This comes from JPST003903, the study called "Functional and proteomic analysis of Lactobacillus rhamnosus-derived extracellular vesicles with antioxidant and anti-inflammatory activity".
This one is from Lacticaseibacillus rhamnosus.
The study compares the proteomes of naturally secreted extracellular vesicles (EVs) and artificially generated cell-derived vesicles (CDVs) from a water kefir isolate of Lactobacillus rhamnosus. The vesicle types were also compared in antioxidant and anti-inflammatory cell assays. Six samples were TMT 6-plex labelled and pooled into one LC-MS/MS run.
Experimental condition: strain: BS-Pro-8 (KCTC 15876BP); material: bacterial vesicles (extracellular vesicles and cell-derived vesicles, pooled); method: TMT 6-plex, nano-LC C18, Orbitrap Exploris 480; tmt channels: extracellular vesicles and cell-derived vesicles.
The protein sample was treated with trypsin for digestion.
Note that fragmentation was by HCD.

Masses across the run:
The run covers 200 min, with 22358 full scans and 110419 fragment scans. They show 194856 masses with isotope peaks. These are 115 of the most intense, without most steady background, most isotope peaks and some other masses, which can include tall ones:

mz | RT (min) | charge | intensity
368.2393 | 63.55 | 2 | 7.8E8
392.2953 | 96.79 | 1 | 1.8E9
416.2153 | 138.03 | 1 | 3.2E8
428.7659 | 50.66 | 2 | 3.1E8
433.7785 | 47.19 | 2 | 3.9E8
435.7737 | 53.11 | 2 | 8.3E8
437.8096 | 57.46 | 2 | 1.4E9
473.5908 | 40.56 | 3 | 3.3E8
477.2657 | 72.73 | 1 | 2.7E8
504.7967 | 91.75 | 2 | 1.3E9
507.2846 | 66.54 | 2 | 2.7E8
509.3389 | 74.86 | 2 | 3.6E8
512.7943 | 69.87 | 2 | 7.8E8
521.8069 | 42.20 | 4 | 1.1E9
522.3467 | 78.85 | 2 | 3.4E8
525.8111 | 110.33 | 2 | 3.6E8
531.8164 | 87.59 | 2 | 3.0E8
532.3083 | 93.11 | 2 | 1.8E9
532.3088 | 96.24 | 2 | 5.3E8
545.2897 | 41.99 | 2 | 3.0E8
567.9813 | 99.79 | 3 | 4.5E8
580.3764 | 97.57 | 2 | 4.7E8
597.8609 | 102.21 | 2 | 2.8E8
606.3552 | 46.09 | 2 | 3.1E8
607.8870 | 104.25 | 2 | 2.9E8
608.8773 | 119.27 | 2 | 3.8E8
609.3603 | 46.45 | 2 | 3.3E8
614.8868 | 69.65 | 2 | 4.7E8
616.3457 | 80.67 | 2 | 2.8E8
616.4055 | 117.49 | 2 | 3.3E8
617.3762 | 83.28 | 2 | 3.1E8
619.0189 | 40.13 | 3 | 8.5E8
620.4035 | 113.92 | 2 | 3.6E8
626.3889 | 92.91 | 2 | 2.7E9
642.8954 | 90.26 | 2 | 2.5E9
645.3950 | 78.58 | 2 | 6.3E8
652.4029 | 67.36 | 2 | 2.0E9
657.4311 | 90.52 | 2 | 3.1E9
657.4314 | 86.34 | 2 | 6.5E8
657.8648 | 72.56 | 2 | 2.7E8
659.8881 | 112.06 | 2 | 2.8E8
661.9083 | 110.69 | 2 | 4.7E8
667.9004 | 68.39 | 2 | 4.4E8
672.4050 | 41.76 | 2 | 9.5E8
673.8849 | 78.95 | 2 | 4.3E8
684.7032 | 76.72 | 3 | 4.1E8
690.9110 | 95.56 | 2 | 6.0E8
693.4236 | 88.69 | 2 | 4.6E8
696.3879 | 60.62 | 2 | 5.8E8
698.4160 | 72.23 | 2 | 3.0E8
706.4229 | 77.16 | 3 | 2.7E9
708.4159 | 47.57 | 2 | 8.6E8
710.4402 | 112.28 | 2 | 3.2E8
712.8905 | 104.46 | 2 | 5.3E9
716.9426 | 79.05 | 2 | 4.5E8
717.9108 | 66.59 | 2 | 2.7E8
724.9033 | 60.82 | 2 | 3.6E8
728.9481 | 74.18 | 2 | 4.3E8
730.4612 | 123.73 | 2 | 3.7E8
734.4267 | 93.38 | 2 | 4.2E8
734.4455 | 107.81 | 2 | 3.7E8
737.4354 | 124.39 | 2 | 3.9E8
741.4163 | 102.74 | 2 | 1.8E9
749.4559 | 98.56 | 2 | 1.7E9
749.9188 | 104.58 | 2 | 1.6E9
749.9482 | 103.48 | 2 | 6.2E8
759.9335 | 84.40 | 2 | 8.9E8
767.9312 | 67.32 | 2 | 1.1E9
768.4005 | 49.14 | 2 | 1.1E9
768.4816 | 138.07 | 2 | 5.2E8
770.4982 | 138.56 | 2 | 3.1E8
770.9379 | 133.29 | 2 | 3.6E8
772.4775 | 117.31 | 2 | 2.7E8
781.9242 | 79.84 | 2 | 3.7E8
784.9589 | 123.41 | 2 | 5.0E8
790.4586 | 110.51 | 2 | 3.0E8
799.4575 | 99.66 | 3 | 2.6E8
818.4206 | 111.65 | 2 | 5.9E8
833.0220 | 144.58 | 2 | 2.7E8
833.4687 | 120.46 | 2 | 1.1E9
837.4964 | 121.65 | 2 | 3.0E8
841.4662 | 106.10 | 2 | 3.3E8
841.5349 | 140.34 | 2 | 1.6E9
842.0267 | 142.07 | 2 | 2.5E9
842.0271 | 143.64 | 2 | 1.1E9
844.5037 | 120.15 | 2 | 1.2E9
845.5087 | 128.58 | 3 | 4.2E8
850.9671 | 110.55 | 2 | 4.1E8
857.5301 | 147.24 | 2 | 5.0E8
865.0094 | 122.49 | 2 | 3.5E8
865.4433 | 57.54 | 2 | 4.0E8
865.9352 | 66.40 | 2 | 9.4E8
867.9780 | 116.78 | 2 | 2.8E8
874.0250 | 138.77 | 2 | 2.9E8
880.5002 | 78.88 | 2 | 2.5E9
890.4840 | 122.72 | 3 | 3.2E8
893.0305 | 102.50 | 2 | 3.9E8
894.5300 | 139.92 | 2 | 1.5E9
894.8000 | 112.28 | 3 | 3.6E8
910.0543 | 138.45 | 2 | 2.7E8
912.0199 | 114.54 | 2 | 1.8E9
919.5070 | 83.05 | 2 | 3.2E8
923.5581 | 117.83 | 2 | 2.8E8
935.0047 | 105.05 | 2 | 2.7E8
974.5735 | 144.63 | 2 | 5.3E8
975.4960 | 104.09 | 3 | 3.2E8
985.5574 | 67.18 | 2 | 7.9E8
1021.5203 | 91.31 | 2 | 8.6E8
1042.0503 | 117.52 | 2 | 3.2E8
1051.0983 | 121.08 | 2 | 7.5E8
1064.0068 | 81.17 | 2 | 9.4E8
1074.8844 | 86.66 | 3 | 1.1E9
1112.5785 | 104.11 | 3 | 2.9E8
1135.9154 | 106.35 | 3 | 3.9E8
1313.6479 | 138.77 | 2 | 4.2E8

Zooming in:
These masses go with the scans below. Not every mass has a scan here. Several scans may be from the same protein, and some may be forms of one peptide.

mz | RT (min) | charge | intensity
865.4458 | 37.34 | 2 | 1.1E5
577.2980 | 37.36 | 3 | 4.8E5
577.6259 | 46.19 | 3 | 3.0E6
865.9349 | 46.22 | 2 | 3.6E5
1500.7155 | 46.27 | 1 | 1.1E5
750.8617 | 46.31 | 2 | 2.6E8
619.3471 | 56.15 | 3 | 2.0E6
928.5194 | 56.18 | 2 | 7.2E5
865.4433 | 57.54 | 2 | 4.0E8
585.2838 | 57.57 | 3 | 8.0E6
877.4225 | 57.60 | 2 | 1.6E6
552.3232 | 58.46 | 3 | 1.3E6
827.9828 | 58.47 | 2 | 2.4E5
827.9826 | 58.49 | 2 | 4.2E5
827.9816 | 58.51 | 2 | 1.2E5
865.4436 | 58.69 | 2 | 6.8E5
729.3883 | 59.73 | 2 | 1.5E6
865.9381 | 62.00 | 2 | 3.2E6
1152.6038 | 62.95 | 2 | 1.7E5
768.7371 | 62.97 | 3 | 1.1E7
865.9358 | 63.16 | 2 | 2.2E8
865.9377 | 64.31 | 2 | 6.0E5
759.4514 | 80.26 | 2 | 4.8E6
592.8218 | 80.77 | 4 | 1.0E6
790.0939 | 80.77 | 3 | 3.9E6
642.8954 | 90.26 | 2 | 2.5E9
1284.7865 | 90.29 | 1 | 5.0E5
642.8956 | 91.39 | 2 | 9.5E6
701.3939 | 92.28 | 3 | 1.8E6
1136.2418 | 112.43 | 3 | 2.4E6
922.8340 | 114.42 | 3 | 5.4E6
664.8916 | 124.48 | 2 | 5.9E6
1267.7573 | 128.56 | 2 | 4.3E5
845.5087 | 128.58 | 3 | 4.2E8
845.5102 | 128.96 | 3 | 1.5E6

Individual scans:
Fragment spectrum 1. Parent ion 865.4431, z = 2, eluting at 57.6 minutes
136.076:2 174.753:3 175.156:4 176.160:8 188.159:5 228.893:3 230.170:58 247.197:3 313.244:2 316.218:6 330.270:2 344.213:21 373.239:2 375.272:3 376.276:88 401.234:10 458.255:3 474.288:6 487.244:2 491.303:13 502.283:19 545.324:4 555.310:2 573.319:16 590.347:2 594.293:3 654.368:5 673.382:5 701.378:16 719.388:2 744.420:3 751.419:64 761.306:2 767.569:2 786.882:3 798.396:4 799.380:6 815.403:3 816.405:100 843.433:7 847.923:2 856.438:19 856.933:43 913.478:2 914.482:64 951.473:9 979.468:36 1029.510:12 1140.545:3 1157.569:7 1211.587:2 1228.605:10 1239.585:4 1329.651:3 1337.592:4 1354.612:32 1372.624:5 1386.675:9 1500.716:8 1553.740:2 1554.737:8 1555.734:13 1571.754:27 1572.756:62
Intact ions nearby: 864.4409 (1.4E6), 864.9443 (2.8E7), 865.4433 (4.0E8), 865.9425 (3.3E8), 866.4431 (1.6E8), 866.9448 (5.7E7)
Identified fragments:
ion	m/z
y1+	376.276
y2+	491.303
y3+	654.368
y4+	751.419
y5+	914.482
y6+	1029.510
y7+	1157.569
y8+	1228.605
y9+	1329.651
y10+	1386.675
b1+	344.213
b2+	401.234
b3+	502.283
b4+	573.319
b5+	701.378
b6+	816.405
b7+	979.468
b9+	1239.585
b10+	1354.612
y7-NH3+	1140.545
y8-NH3+	1211.587
b4-H2O+	555.310
b6-H2O+	798.396
b6-NH3+	799.380
b10-NH3+	1337.592
a1+	316.218
a2+	373.239
a3+	474.288
a4+	545.324
a5+	673.382
a7+	951.473
precursor-H2O++	856.438
precursor-NH3++	856.933
imm Y	136.076
cleaved tag	230.170
Putative peptide: (tmt)-NGTAQDYPYDK(tmt), 0.99
From: FAD-dependent oxidoreductase (E6L36_12780, A0A508YYN2)

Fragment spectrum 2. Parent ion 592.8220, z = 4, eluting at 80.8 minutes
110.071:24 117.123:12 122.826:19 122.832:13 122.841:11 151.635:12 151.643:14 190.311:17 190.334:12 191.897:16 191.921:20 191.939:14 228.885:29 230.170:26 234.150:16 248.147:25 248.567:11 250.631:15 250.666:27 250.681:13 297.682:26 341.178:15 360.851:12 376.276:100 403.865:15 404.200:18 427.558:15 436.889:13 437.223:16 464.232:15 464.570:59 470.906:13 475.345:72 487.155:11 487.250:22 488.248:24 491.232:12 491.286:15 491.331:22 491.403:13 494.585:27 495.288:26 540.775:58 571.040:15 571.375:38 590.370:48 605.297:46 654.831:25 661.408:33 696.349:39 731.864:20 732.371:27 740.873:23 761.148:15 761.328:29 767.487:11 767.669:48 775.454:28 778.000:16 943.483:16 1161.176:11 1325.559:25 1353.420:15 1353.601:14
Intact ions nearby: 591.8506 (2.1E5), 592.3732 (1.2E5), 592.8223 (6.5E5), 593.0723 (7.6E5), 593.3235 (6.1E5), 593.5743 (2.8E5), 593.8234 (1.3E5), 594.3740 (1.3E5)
Identified fragments:
ion	m/z
y1+	376.276
y2+	475.345
y3+	590.370
y4+	661.408
y5+	775.454
b3+	495.288
b3++	248.147
b4++	297.682
b7+	943.483
b8++	540.775
b8+++	360.851
b9++	605.297
b9+++	403.865
b10++	654.831
b10+++	436.889
b12++	740.873
b11-H2O++	696.349
b12-H2O++	731.864
imm H	110.071
cleaved tag	230.170
b9+++ isotope	404.200
b10+++ isotope	437.223
b12-H2O++ isotope	732.371
Putative peptide: (tmt)-GAHVFSN(deam)HEVTAINADVK(tmt), 0.95
From: FAD-dependent oxidoreductase (E6L36_12780, A0A508YYN2)

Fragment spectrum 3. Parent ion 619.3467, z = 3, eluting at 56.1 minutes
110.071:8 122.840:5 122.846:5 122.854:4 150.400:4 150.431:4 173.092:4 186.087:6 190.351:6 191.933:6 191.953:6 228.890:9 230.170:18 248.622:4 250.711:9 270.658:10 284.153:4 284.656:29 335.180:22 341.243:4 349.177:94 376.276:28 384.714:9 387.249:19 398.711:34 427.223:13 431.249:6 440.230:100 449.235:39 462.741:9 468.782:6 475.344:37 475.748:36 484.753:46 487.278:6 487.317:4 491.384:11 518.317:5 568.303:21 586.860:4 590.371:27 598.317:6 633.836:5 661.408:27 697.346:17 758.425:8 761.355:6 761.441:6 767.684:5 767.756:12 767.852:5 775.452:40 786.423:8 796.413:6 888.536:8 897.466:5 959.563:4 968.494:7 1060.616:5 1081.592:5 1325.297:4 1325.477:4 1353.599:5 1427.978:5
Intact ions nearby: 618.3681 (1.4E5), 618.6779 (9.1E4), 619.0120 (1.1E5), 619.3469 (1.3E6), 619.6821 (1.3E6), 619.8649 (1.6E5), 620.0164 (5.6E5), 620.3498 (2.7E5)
Compared with scan 2, this peptide measures about 512.24 Da lighter. Recurring here: that scan's y1+, y2+, y3+, y4+ and y5+. Shifted by that mass, divided by the ion's charge: scan 2's b7+ to 431.249 (b2+ here), b8++ to 284.656 (b3++ here), b9++ to 349.177 (b4++ here), b10++ to 398.711 (b5++ here), b12++ to 484.753 (b7++ here).
Identified fragments:
ion	m/z
y1+	376.276
y2+	475.344
y3+	590.371
y4+	661.408
y5+	775.452
y6+	888.536
y8+	1060.616
b2+	431.249
b3+	568.303
b3++	284.656
b4+	697.346
b4++	349.177
b5+	796.413
b5++	398.711
b6+	897.466
b6++	449.235
b7+	968.494
b7++	484.753
b8+	1081.592
b9++	598.317
b10++	633.836
y5-NH3+	758.425
b6-H2O++	440.230
b7-H2O++	475.748
TA internal	173.092
NA internal	186.087
imm H	110.071
cleaved tag	230.170
Putative peptide: (tmt)-SNHEVTAINADVK(tmt), 0.99
From: FAD-dependent oxidoreductase (E6L36_12780, A0A508YYN2)

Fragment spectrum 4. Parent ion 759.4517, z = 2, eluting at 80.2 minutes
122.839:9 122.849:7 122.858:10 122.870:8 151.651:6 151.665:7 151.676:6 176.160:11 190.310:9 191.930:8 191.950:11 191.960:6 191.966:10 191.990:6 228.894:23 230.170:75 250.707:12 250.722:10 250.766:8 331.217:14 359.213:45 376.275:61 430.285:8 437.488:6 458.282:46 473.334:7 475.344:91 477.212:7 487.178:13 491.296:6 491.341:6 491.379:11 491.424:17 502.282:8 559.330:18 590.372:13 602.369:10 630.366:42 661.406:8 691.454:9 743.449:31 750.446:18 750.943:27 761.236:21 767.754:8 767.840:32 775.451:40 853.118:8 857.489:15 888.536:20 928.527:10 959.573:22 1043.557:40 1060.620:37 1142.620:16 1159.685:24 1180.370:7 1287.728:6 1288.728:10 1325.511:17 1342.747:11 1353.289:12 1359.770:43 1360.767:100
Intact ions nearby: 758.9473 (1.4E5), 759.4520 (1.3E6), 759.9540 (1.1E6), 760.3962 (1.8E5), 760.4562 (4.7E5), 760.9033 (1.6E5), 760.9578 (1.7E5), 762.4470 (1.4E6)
Relative to scan 3, this peptide measures about 338.13 Da lighter. Shared peaks include that scan's y1+, y2+, y3+, y4+, y5+, y6+ and y8+. Moved by the same mass: scan 3's b4+ to 359.213 (b1+ here), b5+ to 458.282 (b2+ here), b6+ to 559.330 (b3+ here), b7+ to 630.366 (b4+ here), b8+ to 743.449 (b5+ here).
Identified fragments:
ion	m/z
y1+	376.275
y2+	475.344
y3+	590.372
y4+	661.406
y5+	775.451
y6+	888.536
y7+	959.573
y8+	1060.620
y9+	1159.685
b1+	359.213
b2+	458.282
b3+	559.330
b4+	630.366
b5+	743.449
b6+	857.489
b7+	928.527
b8+	1043.557
b9+	1142.620
a1+	331.217
a2+	430.285
a4+	602.369
precursor-H2O++	750.446
precursor-NH3++	750.943
cleaved tag	230.170
Putative peptide: (tmt)-EVTAINADVK(tmt), 0.99
From: FAD-dependent oxidoreductase (E6L36_12780, A0A508YYN2)

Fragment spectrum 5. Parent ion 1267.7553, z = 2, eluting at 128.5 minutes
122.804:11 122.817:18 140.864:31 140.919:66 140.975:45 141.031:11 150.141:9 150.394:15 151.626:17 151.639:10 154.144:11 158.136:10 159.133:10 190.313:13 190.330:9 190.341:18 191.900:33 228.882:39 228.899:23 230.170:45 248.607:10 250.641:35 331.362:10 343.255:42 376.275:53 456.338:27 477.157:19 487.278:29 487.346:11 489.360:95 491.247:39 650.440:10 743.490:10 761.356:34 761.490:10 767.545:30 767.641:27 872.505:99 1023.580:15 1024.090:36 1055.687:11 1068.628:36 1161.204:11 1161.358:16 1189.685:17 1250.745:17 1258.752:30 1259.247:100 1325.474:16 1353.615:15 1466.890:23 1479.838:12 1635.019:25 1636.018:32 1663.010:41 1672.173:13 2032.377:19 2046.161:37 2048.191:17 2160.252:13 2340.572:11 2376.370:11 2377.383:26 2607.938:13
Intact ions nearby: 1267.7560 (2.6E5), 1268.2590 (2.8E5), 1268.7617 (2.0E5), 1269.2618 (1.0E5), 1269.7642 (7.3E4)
Identified fragments:
ion	m/z
y1+	376.275
y2+	489.360
y6+	872.505
y8+	1068.628
y12+	1479.838
b1+	343.255
b2+	456.338
b5+	743.490
b8+	1055.687
b12+	1466.890
b14+	1663.010
b18+	2046.161
b18++	1023.580
a14+	1635.019
precursor-H2O++	1258.752
precursor-NH3++	1259.247
cleaved tag	230.170
b18++ isotope	1024.090
a14+ isotope	1636.018
Putative peptide: (tmt)-LILSSGVRPNSLPVPGNDLK(tmt), 0.90
From: FAD-dependent oxidoreductase (E6L36_12780, A0A508YYN2)

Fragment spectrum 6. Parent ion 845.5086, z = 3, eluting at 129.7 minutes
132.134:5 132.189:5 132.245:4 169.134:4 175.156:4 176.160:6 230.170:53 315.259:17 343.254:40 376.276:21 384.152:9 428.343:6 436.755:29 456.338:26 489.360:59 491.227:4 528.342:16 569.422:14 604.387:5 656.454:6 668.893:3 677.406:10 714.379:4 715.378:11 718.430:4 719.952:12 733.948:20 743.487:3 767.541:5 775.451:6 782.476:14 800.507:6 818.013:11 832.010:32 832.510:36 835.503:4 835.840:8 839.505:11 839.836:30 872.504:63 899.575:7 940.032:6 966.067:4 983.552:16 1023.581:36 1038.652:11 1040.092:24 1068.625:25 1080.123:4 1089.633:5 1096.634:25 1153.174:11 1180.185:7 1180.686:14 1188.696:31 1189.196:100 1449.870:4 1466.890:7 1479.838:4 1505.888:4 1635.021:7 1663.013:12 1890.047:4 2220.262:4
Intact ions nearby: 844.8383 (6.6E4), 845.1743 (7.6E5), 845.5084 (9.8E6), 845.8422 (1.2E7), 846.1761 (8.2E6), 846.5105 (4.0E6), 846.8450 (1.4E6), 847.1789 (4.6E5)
Same neutral mass as scan 5, in a different charge state. Shared peaks include that scan's b12+, b14+, b18++, y1+, y2+, y6+, y8+ and y12+.
Identified fragments:
ion	m/z
y1+	376.276
y2+	489.360
y3+	604.387
y4+	718.430
y5+	775.451
y6+	872.504
y6++	436.755
y8+	1068.625
y12+	1479.838
y16++	940.032
y17++	983.552
y18++	1040.092
y19++	1096.634
b1+	343.254
b2+	456.338
b3+	569.422
b4+	656.454
b5+	743.487
b6+	800.507
b7+	899.575
b8++	528.342
b11++	677.406
b12+	1466.890
b12++	733.948
b13++	782.476
b14+	1663.013
b14++	832.010
b17++	966.067
b18++	1023.581
b19++	1080.123
b8-NH3+	1038.652
b11-NH3++	668.893
b12-NH3+	1449.870
a1+	315.259
a2+	428.343
a14+	1635.021
precursor-H2O+++	839.505
precursor-NH3+++	839.836
PGND internal	384.152
cleaved tag	230.170
b14++ isotope	832.510
Putative peptide: (tmt)-LILSSGVRPNSLPVPGNDLK(tmt), 0.99
From: FAD-dependent oxidoreductase (E6L36_12780, A0A508YYN2)

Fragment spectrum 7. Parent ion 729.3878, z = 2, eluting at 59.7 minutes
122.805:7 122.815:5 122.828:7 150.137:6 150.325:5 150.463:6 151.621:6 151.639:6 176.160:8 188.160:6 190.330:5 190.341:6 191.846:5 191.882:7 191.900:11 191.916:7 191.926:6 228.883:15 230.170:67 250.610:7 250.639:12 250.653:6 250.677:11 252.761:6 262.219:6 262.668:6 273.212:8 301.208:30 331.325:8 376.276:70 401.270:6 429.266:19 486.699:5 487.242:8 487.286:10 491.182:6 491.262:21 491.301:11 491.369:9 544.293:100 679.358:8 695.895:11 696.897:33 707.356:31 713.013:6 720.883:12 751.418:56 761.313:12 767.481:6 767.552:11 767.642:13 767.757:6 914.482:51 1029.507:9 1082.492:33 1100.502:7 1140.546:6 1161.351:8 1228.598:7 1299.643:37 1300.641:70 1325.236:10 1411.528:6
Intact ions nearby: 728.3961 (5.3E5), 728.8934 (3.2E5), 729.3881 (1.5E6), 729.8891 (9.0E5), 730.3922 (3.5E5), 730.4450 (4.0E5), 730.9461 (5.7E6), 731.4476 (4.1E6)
Against scan 1, the neutral mass is about 272.11 Da lighter. The peaks in common include that scan's y1+, y2+, y4+, y5+ and y6+. Moved by the same mass: scan 1's b4+ to 301.208 (b1+ here), b5+ to 429.266 (b2+ here), b6+ to 544.293 (b3+ here), b7+ to 707.356 (b4+ here), b10+ to 1082.492 (b7+ here).
Identified fragments:
ion	m/z
y1+	376.276
y2+	491.301
y4+	751.418
y5+	914.482
y6+	1029.507
b1+	301.208
b2+	429.266
b3+	544.293
b4+	707.356
b7+	1082.492
y7-NH3+	1140.546
a1+	273.212
a2+	401.270
a4+	679.358
cleaved tag	230.170
Putative peptide: (tmt)-AQDYPYDK(tmt), 0.99
From: FAD-dependent oxidoreductase (E6L36_12780, A0A508YYN2)

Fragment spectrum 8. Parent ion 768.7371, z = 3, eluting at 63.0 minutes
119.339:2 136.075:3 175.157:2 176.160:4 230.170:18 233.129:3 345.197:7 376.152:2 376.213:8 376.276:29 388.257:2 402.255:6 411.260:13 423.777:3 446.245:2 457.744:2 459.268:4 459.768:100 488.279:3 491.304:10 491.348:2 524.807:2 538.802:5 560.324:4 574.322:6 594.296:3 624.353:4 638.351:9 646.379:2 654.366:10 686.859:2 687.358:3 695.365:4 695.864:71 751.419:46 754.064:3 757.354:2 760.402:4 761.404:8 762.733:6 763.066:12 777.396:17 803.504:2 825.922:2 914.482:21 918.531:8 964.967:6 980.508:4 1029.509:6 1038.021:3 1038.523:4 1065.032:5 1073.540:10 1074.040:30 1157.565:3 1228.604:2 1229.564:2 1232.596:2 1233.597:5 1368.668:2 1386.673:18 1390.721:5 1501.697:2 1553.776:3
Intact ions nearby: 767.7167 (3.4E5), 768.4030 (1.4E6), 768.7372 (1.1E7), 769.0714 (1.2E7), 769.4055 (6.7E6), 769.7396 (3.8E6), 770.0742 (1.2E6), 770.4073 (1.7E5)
Relative to scan 1, this peptide measures about 574.32 Da heavier. Recurring here: that scan's y2+, y3+, y4+, y5+, y6+, y7+, y8+ and y10+. Shifted by that mass: that scan's b1+ to 918.531 (b4+ here), b6+ to 1390.721 (b9+ here), b7+ to 1553.776 (b10+ here).
Identified fragments:
ion	m/z
y1+	376.276
y2+	491.304
y3+	654.366
y4+	751.419
y4++	376.213
y5+	914.482
y5++	457.744
y6+	1029.509
y7+	1157.565
y8+	1228.604
y10+	1386.673
y11+	1501.697
y13++	980.508
b1+	345.197
b2+	446.245
b3+	803.504
b3++	402.255
b4+	918.531
b4++	459.768
b5++	488.279
b6++	538.802
b7++	574.322
b8++	638.351
b9+	1390.721
b9++	695.864
b10+	1553.776
b10++	777.396
b11++	825.922
b13++	964.967
y10-H2O+	1368.668
b9-H2O++	686.859
precursor-H2O+++	762.733
precursor-NH3+++	763.066
DYP internal	376.152
imm Y	136.075
cleaved tag	230.170
b9-H2O++ isotope	687.358
Putative peptide: (tmt)-DTK(tmt)N(deam)GTAQDYPYDK(tmt), 0.99
From: FAD-dependent oxidoreductase (E6L36_12780, A0A508YYN2)

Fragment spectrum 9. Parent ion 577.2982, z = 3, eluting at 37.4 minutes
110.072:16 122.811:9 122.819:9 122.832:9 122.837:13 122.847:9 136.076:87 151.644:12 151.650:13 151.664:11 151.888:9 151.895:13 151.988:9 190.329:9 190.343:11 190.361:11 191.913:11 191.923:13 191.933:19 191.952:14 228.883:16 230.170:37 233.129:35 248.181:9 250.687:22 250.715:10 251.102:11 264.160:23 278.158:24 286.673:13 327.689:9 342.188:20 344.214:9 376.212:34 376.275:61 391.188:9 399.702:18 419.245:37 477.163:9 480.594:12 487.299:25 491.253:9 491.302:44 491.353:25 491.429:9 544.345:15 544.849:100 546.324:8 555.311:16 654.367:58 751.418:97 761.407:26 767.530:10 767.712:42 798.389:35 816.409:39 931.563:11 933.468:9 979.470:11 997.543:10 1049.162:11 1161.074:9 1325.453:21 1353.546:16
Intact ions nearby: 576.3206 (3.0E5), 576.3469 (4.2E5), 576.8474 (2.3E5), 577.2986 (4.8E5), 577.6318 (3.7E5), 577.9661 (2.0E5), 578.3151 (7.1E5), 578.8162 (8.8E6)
The same neutral mass as scan 1, in a different charge state, but 20 min earlier. The peaks in common include scan 1's b1+, b6+, b7+, y1+, y2+, y3+ and y4+.
Identified fragments:
ion	m/z
y1+	376.275
y2+	491.302
y3+	654.367
y3++	327.689
y4+	751.418
y4++	376.212
b1+	344.214
b6+	816.409
b7+	979.470
b4-H2O+	555.311
b6-H2O+	798.389
imm Y	136.076
cleaved tag	230.170
Putative peptide: (tmt)-NGTAQDYPYDK(tmt), 0.99
From: FAD-dependent oxidoreductase (E6L36_12780, A0A508YYN2)

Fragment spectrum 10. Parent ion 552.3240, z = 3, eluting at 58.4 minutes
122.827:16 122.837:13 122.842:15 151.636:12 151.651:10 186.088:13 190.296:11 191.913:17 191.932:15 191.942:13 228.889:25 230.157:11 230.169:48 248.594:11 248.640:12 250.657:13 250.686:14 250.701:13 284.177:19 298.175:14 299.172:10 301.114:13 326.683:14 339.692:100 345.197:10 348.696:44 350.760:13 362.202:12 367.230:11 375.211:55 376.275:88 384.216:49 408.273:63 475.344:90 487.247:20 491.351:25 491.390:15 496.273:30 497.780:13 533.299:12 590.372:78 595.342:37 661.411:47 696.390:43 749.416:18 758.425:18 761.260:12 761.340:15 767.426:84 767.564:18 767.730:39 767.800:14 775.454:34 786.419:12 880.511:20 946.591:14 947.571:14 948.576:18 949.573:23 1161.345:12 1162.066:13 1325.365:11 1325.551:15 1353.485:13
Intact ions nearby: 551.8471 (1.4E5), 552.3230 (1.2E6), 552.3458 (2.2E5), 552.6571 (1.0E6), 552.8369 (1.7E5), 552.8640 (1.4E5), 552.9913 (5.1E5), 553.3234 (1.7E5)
Against scan 4, the neutral mass is about 137.06 Da heavier. The peaks in common include scan 4's y1+, y2+, y3+, y4+ and y5+. Moved by the same mass: scan 4's b1+ to 496.273 (b2+ here), b2+ to 595.342 (b3+ here), b3+ to 696.390 (b4+ here), b4+ to 767.426 (b5+ here), b5+ to 880.511 (b6+ here).
Identified fragments:
ion	m/z
y1+	376.275
y2+	475.344
y3+	590.372
y4+	661.411
y5+	775.454
b1+	367.230
b2+	496.273
b2++	248.640
b3+	595.342
b3++	298.175
b4+	696.390
b4++	348.696
b5+	767.426
b5++	384.216
b6+	880.511
b7++	497.780
b8++	533.299
y5-NH3+	758.425
b4-H2O++	339.692
b5-H2O+	749.416
b5-H2O++	375.211
NA internal	186.088
AIN internal	299.172
NAD internal	301.114
cleaved tag	230.169
Putative peptide: (tmt)-HEVTAINADVK(tmt), 0.99
From: FAD-dependent oxidoreductase (E6L36_12780, A0A508YYN2)

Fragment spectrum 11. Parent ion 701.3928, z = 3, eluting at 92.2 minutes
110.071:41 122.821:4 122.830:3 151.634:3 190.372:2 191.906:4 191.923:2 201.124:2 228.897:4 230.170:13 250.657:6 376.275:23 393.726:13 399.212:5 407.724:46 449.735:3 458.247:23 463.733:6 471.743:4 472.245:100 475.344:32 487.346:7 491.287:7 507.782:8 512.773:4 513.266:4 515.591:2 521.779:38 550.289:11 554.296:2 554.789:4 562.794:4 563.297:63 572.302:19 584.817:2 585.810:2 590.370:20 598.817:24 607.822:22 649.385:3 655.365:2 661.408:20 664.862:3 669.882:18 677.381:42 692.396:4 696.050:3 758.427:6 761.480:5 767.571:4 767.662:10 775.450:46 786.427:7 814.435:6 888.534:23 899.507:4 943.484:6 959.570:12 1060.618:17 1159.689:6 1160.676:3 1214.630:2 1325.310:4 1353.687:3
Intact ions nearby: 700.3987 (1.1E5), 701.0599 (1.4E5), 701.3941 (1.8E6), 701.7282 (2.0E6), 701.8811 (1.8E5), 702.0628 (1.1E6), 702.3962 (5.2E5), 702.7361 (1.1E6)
Compared with scan 3, this peptide measures about 246.14 Da heavier. Recurring here: scan 3's y1+, y2+, y3+, y4+, y5+, y6+ and y8+. Shifted by that mass, divided by the ion's charge: that scan's b2+ to 677.381 (b4+ here), b3+ to 814.435 (b5+ here), b3++ to 407.724 (b5++ here), b4+ to 943.484 (b6+ here), b4++ to 472.245 (b6++ here).
Identified fragments:
ion	m/z
y1+	376.275
y2+	475.344
y3+	590.370
y4+	661.408
y5+	775.450
y6+	888.534
y7+	959.570
y8+	1060.618
y9+	1159.689
b4+	677.381
b5+	814.435
b5++	407.724
b6+	943.484
b6++	472.245
b7++	521.779
b8++	572.302
b9+	1214.630
b9++	607.822
y5-NH3+	758.427
b5-NH3++	399.212
b6-NH3++	463.733
b7-H2O++	512.773
b7-NH3++	513.266
b8-H2O++	563.297
b9-H2O++	598.817
a4+	649.385
VT internal	201.124
imm H	110.071
cleaved tag	230.170
Putative peptide: (tmt)-VFSNHEVTAINADVK(tmt), 0.99
From: FAD-dependent oxidoreductase (E6L36_12780, A0A508YYN2)

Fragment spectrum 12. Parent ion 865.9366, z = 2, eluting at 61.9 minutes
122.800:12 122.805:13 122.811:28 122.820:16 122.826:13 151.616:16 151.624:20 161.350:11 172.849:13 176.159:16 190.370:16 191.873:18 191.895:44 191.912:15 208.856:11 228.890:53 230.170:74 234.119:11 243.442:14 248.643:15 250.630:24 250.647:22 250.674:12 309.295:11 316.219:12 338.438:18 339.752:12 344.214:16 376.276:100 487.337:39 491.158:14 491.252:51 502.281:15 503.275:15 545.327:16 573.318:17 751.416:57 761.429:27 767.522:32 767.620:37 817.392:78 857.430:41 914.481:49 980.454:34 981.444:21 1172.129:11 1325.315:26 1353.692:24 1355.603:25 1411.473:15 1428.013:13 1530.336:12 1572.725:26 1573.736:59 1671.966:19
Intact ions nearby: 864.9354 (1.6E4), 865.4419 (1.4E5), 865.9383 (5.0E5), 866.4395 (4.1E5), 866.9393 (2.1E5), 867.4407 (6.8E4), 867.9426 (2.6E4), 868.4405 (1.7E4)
Against scan 9, this peptide measures about 0.99 Da heavier. Shared peaks include that scan's b1+, y1+ and y4+. Shifted by that mass: scan 9's b6+ to 817.392, b7+ to 980.454.
Identified fragments:
ion	m/z
y1+	376.276
y4+	751.416
y5+	914.481
b1+	344.214
b3+	502.281
b4+	573.318
b6+	817.392
b7+	980.454
b10+	1355.603
a1+	316.219
a4+	545.327
precursor-NH3++	857.430
cleaved tag	230.170
Putative peptide: (tmt)-NGTAQ(deam)DYPYDK(tmt), 0.95
From: FAD-dependent oxidoreductase (E6L36_12780, A0A508YYN2)

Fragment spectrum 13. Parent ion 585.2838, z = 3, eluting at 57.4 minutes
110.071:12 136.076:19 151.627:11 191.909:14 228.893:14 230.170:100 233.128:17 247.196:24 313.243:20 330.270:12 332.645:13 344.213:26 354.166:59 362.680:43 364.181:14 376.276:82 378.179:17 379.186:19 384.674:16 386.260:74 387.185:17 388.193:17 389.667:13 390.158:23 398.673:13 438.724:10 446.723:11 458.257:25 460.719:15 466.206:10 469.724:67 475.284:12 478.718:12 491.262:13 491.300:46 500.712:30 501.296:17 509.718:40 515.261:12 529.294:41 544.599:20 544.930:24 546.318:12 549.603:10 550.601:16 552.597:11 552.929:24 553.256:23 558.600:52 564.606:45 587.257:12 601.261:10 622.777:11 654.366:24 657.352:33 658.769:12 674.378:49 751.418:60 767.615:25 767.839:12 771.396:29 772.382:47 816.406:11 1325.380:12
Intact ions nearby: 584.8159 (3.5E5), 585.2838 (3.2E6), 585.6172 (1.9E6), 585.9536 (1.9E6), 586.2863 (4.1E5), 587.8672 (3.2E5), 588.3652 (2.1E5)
Compared with scan 9, this peptide measures about 23.96 Da heavier. Recurring here: that scan's b1+, b6+ and y1+. Shifted by that mass, divided by the ion's charge: that scan's y2+ to 515.261, y4++ to 388.193.
Identified fragments:
ion	m/z
y1+	376.276
y2+	515.261
y4++	388.193
y5++	469.724
b1+	344.213
b6+	816.406
y4-H2O++	379.186
y5-H2O++	460.719
imm Y	136.076
cleaved tag	230.170
Putative peptide: (tmt)-NGTAQDYPYDK(tmt) + an aluminium ion in place of three protons (+23.958 Da) (site open), 0.90
From: FAD-dependent oxidoreductase (E6L36_12780, A0A508YYN2)

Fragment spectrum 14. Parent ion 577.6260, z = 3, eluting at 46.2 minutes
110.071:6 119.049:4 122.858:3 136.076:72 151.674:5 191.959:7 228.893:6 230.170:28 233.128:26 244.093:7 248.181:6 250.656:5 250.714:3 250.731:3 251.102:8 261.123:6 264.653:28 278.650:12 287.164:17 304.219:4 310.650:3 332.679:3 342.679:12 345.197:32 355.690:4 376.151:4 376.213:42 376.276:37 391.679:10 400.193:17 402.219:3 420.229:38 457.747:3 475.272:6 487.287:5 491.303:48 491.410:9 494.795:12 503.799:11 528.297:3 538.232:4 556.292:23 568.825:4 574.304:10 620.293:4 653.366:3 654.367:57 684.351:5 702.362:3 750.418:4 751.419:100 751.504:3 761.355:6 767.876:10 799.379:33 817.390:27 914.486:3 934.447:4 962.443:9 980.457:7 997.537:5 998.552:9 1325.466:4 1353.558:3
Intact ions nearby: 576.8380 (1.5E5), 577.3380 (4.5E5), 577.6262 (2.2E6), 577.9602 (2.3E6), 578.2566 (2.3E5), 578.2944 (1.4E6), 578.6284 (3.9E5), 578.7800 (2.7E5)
Same neutral mass as scan 12, at another charge, but 16 min earlier. A modification may sit on another residue here, which would move the fragments between the two sites. Recurring here: that scan's b6+, b7+, y1+, y4+ and y5+.
Identified fragments:
ion	m/z
y1+	376.276
y2+	491.303
y3+	654.367
y4+	751.419
y4++	376.213
y5+	914.486
y5++	457.747
b1+	345.197
b2+	402.219
b4+	574.304
b5+	702.362
b6+	817.390
b7+	980.457
b4-H2O+	556.292
b5-H2O+	684.351
b6-H2O+	799.379
b7-H2O+	962.443
a3+	475.272
YP-CO internal	233.128
QD internal	244.093
YP internal	261.123
DYP internal	376.151
imm Y	136.076
cleaved tag	230.170
Putative peptide: (tmt)-N(deam)GTAQDYPYDK(tmt), 0.99
From: FAD-dependent oxidoreductase (E6L36_12780, A0A508YYN2)

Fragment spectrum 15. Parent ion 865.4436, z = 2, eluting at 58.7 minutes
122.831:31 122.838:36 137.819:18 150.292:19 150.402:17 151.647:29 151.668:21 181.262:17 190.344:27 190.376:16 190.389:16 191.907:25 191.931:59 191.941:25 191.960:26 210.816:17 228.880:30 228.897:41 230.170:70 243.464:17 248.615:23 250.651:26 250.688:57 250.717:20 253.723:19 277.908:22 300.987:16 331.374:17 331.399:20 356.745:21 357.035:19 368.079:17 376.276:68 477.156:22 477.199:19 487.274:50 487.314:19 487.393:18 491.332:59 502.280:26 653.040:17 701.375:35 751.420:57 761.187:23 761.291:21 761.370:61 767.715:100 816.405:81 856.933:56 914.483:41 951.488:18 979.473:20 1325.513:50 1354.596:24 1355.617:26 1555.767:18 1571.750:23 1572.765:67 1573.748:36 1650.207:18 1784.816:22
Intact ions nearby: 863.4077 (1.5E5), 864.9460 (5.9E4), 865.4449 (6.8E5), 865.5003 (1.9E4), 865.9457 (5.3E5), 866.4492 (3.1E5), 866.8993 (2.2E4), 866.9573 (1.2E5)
The same neutral mass as scan 9, in a different charge state, but 21 min later. The peaks in common include that scan's b6+, b7+, y1+ and y4+.
Identified fragments:
ion	m/z
y1+	376.276
y4+	751.420
y5+	914.483
b3+	502.280
b5+	701.375
b6+	816.405
b7+	979.473
b10+	1354.596
precursor-NH3++	856.933
cleaved tag	230.170
Putative peptide: (tmt)-NGTAQDYPYDK(tmt), 0.99
From: FAD-dependent oxidoreductase (E6L36_12780, A0A508YYN2)

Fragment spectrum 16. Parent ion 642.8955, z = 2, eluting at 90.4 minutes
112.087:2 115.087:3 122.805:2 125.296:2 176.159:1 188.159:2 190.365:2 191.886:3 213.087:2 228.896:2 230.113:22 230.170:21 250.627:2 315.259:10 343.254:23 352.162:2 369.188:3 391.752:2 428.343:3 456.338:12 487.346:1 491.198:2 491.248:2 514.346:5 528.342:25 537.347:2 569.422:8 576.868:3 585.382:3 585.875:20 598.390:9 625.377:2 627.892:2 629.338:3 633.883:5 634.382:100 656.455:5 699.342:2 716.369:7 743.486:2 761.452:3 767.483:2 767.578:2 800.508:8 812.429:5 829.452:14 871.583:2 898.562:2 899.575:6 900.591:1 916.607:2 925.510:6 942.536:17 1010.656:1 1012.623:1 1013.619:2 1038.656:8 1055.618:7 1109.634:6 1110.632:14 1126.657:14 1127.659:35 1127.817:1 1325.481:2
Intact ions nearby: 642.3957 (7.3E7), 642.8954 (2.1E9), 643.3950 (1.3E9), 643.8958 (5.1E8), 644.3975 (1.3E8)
Compared with scan 5, the neutral mass is about 1249.72 Da lighter. Recurring here: scan 5's b1+, b2+ and b5+. Moved by the same mass: that scan's y12+ to 230.113 (y2+ here).
Identified fragments:
ion	m/z
y2+	230.113
y6+	629.338
y7+	716.369
y8+	829.452
y9+	942.536
b1+	343.254
b2+	456.338
b3+	569.422
b4+	656.455
b5+	743.486
b6+	800.508
b7+	899.575
b8++	528.342
b9++	576.868
y2-NH3+	213.087
y3-NH3+	369.188
y7-NH3+	699.342
y8-NH3+	812.429
y9-NH3+	925.510
b8-NH3+	1038.656
a1+	315.259
a2+	428.343
a7+	871.583
precursor-NH3++	634.382
imm R-NH3	112.087
cleaved tag	230.170
Putative peptide: (tmt)-LILSSGVRPN, 0.99
From: FAD-dependent oxidoreductase (E6L36_12780, A0A508YYN2)

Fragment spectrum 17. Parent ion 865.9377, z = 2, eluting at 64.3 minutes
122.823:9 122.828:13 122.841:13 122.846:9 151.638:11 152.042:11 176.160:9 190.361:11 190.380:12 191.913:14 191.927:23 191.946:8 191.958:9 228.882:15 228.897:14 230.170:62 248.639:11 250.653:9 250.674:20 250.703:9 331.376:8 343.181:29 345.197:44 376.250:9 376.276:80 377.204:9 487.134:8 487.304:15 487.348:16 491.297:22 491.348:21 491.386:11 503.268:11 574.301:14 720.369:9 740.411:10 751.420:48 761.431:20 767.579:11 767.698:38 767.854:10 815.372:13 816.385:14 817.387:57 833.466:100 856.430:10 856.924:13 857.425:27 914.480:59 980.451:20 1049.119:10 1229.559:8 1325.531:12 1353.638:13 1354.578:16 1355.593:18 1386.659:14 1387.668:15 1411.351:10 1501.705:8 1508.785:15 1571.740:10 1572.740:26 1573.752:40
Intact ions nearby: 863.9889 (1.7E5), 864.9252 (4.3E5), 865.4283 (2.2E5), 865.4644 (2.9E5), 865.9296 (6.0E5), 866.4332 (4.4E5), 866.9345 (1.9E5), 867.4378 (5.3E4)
Same precursor as scan 12, but 2 min later. A modification may sit on another residue here, which would move the fragments between the two sites. The peaks in common include scan 12's b6+, b7+, b10+, y1+, y4+ and y5+.
Identified fragments:
ion	m/z
y1+	376.276
y2+	491.297
y4+	751.420
y5+	914.480
y10+	1386.659
b1+	345.197
b3+	503.268
b4+	574.301
b6+	817.387
b7+	980.451
b10+	1355.593
precursor-H2O++	856.924
precursor-NH3++	857.425
cleaved tag	230.170
y10+ isotope	1387.668
Putative peptide: (tmt)-N(deam)GTAQDYPYDK(tmt), 0.99
From: FAD-dependent oxidoreductase (E6L36_12780, A0A508YYN2)

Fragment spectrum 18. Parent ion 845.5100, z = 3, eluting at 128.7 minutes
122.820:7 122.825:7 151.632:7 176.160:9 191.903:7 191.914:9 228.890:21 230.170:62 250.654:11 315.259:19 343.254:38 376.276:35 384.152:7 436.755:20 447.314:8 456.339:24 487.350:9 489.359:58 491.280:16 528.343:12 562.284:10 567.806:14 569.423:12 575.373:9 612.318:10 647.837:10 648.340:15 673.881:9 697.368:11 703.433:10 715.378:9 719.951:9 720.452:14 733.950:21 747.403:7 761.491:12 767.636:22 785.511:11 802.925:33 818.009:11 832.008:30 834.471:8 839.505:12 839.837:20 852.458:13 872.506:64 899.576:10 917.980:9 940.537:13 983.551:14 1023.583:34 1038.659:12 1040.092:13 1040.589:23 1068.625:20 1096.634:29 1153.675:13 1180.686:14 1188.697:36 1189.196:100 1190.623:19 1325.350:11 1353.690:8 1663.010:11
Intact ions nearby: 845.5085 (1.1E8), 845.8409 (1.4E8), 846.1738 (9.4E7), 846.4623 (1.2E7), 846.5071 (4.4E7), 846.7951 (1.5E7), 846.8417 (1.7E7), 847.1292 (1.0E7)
Same precursor as scan 6. Recurring here: scan 6's y1+, y2+, y6+, y6++, y8+, y17++, y18++ and y19++.
Identified fragments:
ion	m/z
y1+	376.276
y2+	489.359
y6+	872.506
y6++	436.755
y8+	1068.625
y17++	983.551
y18++	1040.092
y19++	1096.634
b1+	343.254
b2+	456.339
b3+	569.423
b7+	899.576
b8++	528.343
b12++	733.950
b14+	1663.010
b14++	832.008
b18++	1023.583
b8-NH3+	1038.659
a1+	315.259
precursor-H2O+++	839.505
precursor-NH3+++	839.837
PGND internal	384.152
cleaved tag	230.170
y18++ isotope	1040.589
Putative peptide: (tmt)-LILSSGVRPNSLPVPGNDLK(tmt), 0.90
From: FAD-dependent oxidoreductase (E6L36_12780, A0A508YYN2)

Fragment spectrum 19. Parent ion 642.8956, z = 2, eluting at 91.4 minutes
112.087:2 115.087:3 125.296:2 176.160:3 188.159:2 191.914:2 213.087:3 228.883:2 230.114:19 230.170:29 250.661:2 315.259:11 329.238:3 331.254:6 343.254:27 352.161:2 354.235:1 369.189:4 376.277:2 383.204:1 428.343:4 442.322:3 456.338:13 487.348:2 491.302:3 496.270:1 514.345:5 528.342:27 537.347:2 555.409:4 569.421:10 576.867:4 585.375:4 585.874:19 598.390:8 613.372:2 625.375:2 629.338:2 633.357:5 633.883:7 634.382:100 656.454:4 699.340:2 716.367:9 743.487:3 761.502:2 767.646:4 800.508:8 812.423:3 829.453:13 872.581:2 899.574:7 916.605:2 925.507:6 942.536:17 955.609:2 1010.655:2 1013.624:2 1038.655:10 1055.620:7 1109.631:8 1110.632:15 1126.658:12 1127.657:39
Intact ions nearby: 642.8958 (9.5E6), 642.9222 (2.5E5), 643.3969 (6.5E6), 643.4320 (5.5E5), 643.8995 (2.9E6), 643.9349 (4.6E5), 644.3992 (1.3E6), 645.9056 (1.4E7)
The same precursor as scan 16. Shared peaks include that scan's b7+, b8++, b9++, y2+, y6+, y7+, y8+ and y9+.
Identified fragments:
ion	m/z
y2+	230.114
y6+	629.338
y7+	716.367
y8+	829.453
y9+	942.536
b1+	343.254
b2+	456.338
b3+	569.421
b4+	656.454
b5+	743.487
b6+	800.508
b7+	899.574
b8++	528.342
b9++	576.867
y2-NH3+	213.087
y3-NH3+	369.189
y7-NH3+	699.340
y8-NH3+	812.423
y9-NH3+	925.507
b8-NH3+	1038.655
a1+	315.259
a2+	428.343
precursor-NH3++	634.382
imm R-NH3	112.087
cleaved tag	230.170
Putative peptide: (tmt)-LILSSGVRPN, 0.99
From: FAD-dependent oxidoreductase (E6L36_12780, A0A508YYN2)

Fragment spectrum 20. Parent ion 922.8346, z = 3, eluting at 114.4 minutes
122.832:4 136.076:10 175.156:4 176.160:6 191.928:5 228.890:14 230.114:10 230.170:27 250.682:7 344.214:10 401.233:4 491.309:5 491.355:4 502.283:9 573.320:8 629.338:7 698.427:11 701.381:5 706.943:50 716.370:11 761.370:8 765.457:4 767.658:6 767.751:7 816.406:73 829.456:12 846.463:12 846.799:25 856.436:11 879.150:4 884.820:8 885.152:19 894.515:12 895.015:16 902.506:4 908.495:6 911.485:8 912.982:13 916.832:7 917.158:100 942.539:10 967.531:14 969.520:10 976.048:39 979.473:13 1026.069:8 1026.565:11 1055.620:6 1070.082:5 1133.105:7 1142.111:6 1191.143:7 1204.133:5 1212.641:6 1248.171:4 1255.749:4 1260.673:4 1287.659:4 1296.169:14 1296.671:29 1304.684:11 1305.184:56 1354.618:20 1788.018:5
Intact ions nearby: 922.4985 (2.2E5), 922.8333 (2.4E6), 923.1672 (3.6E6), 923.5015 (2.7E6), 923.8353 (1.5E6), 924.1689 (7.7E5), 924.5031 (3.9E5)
Compared with scan 9, this peptide measures about 1036.61 Da heavier. The peaks in common include scan 9's b1+, b6+ and b7+. Shifted by that mass, divided by the ion's charge: scan 9's y4+ to 1788.018 (y14+ here), y4++ to 894.515 (y14++ here).
Identified fragments:
ion	m/z
y2+	230.114
y6+	629.338
y7+	716.370
y8+	829.456
y9+	942.539
y10+	1055.620
y11++	706.943
y14+	1788.018
y14++	894.515
y15++	976.048
y18++	1133.105
b1+	344.214
b2+	401.233
b3+	502.283
b4+	573.320
b5+	701.381
b6+	816.406
b7+	979.473
b10+	1354.618
b11++	856.436
b12++	912.982
b13++	969.520
b14++	1026.069
b18++	1191.143
y11-NH3++	698.427
y15-NH3++	967.531
b19-NH3++	1260.673
precursor-H2O+++	916.832
precursor-NH3+++	917.158
imm Y	136.076
cleaved tag	230.170
y14++ isotope	895.015
b14++ isotope	1026.565
Putative peptide: (tmt)-NGTAQDYPYDK(tmt)LILSSGVRPN, 0.99
From: FAD-dependent oxidoreductase (E6L36_12780, A0A508YYN2)

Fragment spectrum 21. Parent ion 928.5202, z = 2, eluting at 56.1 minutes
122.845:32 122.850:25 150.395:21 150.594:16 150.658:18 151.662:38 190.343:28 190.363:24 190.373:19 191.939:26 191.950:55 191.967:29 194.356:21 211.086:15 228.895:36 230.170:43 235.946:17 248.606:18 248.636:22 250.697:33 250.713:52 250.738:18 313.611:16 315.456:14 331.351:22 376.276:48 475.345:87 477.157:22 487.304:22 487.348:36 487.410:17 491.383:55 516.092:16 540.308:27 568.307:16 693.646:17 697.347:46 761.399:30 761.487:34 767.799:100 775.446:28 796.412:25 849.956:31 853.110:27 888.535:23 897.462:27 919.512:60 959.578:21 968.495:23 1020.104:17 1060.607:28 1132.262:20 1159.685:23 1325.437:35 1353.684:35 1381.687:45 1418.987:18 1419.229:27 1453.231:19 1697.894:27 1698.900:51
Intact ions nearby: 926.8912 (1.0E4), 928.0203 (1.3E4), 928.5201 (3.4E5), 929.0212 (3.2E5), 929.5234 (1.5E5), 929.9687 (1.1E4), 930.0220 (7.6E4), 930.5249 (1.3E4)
Same neutral mass as scan 3, in a different charge state and at about the same time. Shared peaks include scan 3's b5+, b6+, b7+, y1+, y2+, y5+, y6+ and y8+.
Identified fragments:
ion	m/z
y1+	376.276
y2+	475.345
y5+	775.446
y6+	888.535
y7+	959.578
y8+	1060.607
y9+	1159.685
b3+	568.307
b4+	697.347
b5+	796.412
b6+	897.462
b7+	968.495
b11+	1381.687
a3+	540.308
precursor-H2O++	919.512
cleaved tag	230.170
Putative peptide: (tmt)-SNHEVTAINADVK(tmt), 0.99
From: FAD-dependent oxidoreductase (E6L36_12780, A0A508YYN2)

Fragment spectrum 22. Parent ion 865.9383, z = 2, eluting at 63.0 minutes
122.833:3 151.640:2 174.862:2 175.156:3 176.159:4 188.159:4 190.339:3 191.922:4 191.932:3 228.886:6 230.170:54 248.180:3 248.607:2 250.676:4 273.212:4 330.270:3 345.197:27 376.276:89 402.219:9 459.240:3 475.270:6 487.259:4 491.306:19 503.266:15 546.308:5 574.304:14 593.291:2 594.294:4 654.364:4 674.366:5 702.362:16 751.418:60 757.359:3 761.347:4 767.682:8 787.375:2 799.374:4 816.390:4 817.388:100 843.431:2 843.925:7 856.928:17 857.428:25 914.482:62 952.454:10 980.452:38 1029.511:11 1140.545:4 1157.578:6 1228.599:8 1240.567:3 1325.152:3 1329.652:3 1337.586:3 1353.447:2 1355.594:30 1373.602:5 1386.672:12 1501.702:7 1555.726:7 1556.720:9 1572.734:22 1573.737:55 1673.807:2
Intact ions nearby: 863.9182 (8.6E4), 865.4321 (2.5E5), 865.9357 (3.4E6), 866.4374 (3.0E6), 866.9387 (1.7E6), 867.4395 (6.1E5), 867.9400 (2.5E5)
The same precursor as scan 17. Recurring here: that scan's b6+, b7+, b10+, y1+, y2+, y4+, y5+ and y10+.
Identified fragments:
ion	m/z
y1+	376.276
y2+	491.306
y3+	654.364
y4+	751.418
y5+	914.482
y6+	1029.511
y8+	1228.599
y9+	1329.652
y10+	1386.672
b1+	345.197
b2+	402.219
b3+	503.266
b4+	574.304
b5+	702.362
b6+	817.388
b7+	980.452
b9+	1240.567
b10+	1355.594
y7-NH3+	1140.545
b6-H2O+	799.374
b10-H2O+	1337.586
a3+	475.270
a4+	546.308
a5+	674.366
a7+	952.454
precursor-H2O++	856.928
precursor-NH3++	857.428
cleaved tag	230.170
Putative peptide: (tmt)-N(deam)GTAQDYPYDK(tmt), 0.99
From: FAD-dependent oxidoreductase (E6L36_12780, A0A508YYN2)

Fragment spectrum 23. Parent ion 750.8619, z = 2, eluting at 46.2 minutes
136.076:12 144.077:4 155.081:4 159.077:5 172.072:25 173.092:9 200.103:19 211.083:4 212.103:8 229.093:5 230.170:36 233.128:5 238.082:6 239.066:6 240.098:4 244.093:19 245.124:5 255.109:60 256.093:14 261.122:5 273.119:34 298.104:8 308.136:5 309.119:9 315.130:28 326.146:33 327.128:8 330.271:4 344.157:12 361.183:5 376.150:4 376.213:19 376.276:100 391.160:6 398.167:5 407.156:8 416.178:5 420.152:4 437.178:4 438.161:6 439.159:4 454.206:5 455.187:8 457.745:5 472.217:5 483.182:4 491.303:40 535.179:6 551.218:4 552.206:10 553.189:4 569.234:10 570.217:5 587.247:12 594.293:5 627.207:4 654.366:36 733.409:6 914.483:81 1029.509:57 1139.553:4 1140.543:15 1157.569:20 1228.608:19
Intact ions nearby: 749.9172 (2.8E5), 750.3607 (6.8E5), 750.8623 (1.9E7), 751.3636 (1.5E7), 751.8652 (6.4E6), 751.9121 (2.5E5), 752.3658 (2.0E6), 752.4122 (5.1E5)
Compared with scan 1, this peptide measures about 229.16 Da lighter. Shared peaks include scan 1's y1+, y2+, y3+, y5+, y6+, y7+ and y8+. Shifted by that mass: that scan's b2+ to 172.072, b3+ to 273.119, b4+ to 344.157, b5+ to 472.217, b6+ to 587.247.
Identified fragments:
ion	m/z
y1+	376.276
y2+	491.303
y3+	654.366
y5+	914.483
y5++	457.745
y6+	1029.509
y7+	1157.569
y8+	1228.608
b2+	172.072
b3+	273.119
b4+	344.157
b5+	472.217
b6+	587.247
y4-H2O+	733.409
y7-H2O+	1139.553
y7-NH3+	1140.543
b3-H2O+	255.109
b3-NH3+	256.093
b4-H2O+	326.146
b4-NH3+	327.128
b5-H2O+	454.206
b5-NH3+	455.187
b6-H2O+	569.234
b6-NH3+	570.217
a2+	144.077
a3+	245.124
TA-H2O internal	155.081
GT internal	159.077
TA internal	173.092
AQ internal	200.103
YP-CO internal	233.128
QD internal	244.093
YP internal	261.122
AQD internal	315.130
DYP internal	376.150
QDY internal	407.156
TAQD internal	416.178
imm Y	136.076
cleaved tag	230.170
Putative peptide: NGTAQDYPYDK(tmt), 0.99
From: FAD-dependent oxidoreductase (E6L36_12780, A0A508YYN2)

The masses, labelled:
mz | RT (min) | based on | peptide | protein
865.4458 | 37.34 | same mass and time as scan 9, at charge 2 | (tmt)-NGTAQDYPYDK(tmt) | FAD-dependent oxidoreductase (A0A508YYN2)
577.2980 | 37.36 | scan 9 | (tmt)-NGTAQDYPYDK(tmt) | FAD-dependent oxidoreductase (A0A508YYN2)
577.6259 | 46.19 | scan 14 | (tmt)-N(deam)GTAQDYPYDK(tmt) | FAD-dependent oxidoreductase (A0A508YYN2)
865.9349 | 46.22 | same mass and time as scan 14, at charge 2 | (tmt)-N(deam)GTAQDYPYDK(tmt) | FAD-dependent oxidoreductase (A0A508YYN2)
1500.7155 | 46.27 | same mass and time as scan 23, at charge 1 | NGTAQDYPYDK(tmt) | FAD-dependent oxidoreductase (A0A508YYN2)
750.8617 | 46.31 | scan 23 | NGTAQDYPYDK(tmt) | FAD-dependent oxidoreductase (A0A508YYN2)
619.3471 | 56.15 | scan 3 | (tmt)-SNHEVTAINADVK(tmt) | FAD-dependent oxidoreductase (A0A508YYN2)
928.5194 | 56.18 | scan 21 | (tmt)-SNHEVTAINADVK(tmt) | FAD-dependent oxidoreductase (A0A508YYN2)
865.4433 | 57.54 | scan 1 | (tmt)-NGTAQDYPYDK(tmt) | FAD-dependent oxidoreductase (A0A508YYN2)
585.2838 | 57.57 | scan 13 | (tmt)-NGTAQDYPYDK(tmt), carrying an aluminium ion in place of three protons (+23.958 Da) at an undetermined site | FAD-dependent oxidoreductase (A0A508YYN2)
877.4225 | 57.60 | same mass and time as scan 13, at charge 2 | (tmt)-NGTAQDYPYDK(tmt) with an aluminium ion in place of three protons (+23.958 Da) (unlocalised) | FAD-dependent oxidoreductase (A0A508YYN2)
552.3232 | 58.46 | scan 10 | (tmt)-HEVTAINADVK(tmt) | FAD-dependent oxidoreductase (A0A508YYN2)
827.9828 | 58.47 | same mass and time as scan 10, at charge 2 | (tmt)-HEVTAINADVK(tmt) | FAD-dependent oxidoreductase (A0A508YYN2)
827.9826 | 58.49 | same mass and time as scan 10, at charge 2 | (tmt)-HEVTAINADVK(tmt) | FAD-dependent oxidoreductase (A0A508YYN2)
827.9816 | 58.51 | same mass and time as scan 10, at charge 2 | (tmt)-HEVTAINADVK(tmt) | FAD-dependent oxidoreductase (A0A508YYN2)
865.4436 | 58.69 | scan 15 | (tmt)-NGTAQDYPYDK(tmt) | FAD-dependent oxidoreductase (A0A508YYN2)
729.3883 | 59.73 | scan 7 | (tmt)-AQDYPYDK(tmt) | FAD-dependent oxidoreductase (A0A508YYN2)
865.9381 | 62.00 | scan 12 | (tmt)-NGTAQ(deam)DYPYDK(tmt) | FAD-dependent oxidoreductase (A0A508YYN2)
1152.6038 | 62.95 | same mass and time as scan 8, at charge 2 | (tmt)-DTK(tmt)N(deam)GTAQDYPYDK(tmt) | FAD-dependent oxidoreductase (A0A508YYN2)
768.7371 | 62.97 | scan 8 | (tmt)-DTK(tmt)N(deam)GTAQDYPYDK(tmt) | FAD-dependent oxidoreductase (A0A508YYN2)
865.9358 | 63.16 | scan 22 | (tmt)-N(deam)GTAQDYPYDK(tmt) | FAD-dependent oxidoreductase (A0A508YYN2)
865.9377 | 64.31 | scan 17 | (tmt)-N(deam)GTAQDYPYDK(tmt) | FAD-dependent oxidoreductase (A0A508YYN2)
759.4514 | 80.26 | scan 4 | (tmt)-EVTAINADVK(tmt) | FAD-dependent oxidoreductase (A0A508YYN2)
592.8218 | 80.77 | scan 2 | (tmt)-GAHVFSN(deam)HEVTAINADVK(tmt) | FAD-dependent oxidoreductase (A0A508YYN2)
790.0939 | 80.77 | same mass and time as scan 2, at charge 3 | (tmt)-GAHVFSN(deam)HEVTAINADVK(tmt) | FAD-dependent oxidoreductase (A0A508YYN2)
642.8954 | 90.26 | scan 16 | (tmt)-LILSSGVRPN | FAD-dependent oxidoreductase (A0A508YYN2)
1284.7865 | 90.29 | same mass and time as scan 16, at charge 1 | (tmt)-LILSSGVRPN | FAD-dependent oxidoreductase (A0A508YYN2)
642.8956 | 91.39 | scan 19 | (tmt)-LILSSGVRPN | FAD-dependent oxidoreductase (A0A508YYN2)
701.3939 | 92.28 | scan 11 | (tmt)-VFSNHEVTAINADVK(tmt) | FAD-dependent oxidoreductase (A0A508YYN2)
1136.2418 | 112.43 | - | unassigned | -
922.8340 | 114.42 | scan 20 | (tmt)-NGTAQDYPYDK(tmt)LILSSGVRPN | FAD-dependent oxidoreductase (A0A508YYN2)
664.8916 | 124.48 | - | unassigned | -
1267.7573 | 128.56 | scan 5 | (tmt)-LILSSGVRPNSLPVPGNDLK(tmt) | FAD-dependent oxidoreductase (A0A508YYN2)
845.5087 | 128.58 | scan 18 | (tmt)-LILSSGVRPNSLPVPGNDLK(tmt) | FAD-dependent oxidoreductase (A0A508YYN2)
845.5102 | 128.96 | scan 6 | (tmt)-LILSSGVRPNSLPVPGNDLK(tmt) | FAD-dependent oxidoreductase (A0A508YYN2)

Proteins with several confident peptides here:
- Scans 1, 2, 3, 4, 5, 6, 7, 8, 9, 10, 11, 12, 13, 14, 15, 16, 17, 18, 19, 20, 21, 22 and 23: 11 peptides of FAD-dependent oxidoreductase (E6L36_12780, A0A508YYN2). These scans cover residues 73-90 and 96-129 of its 456 residues.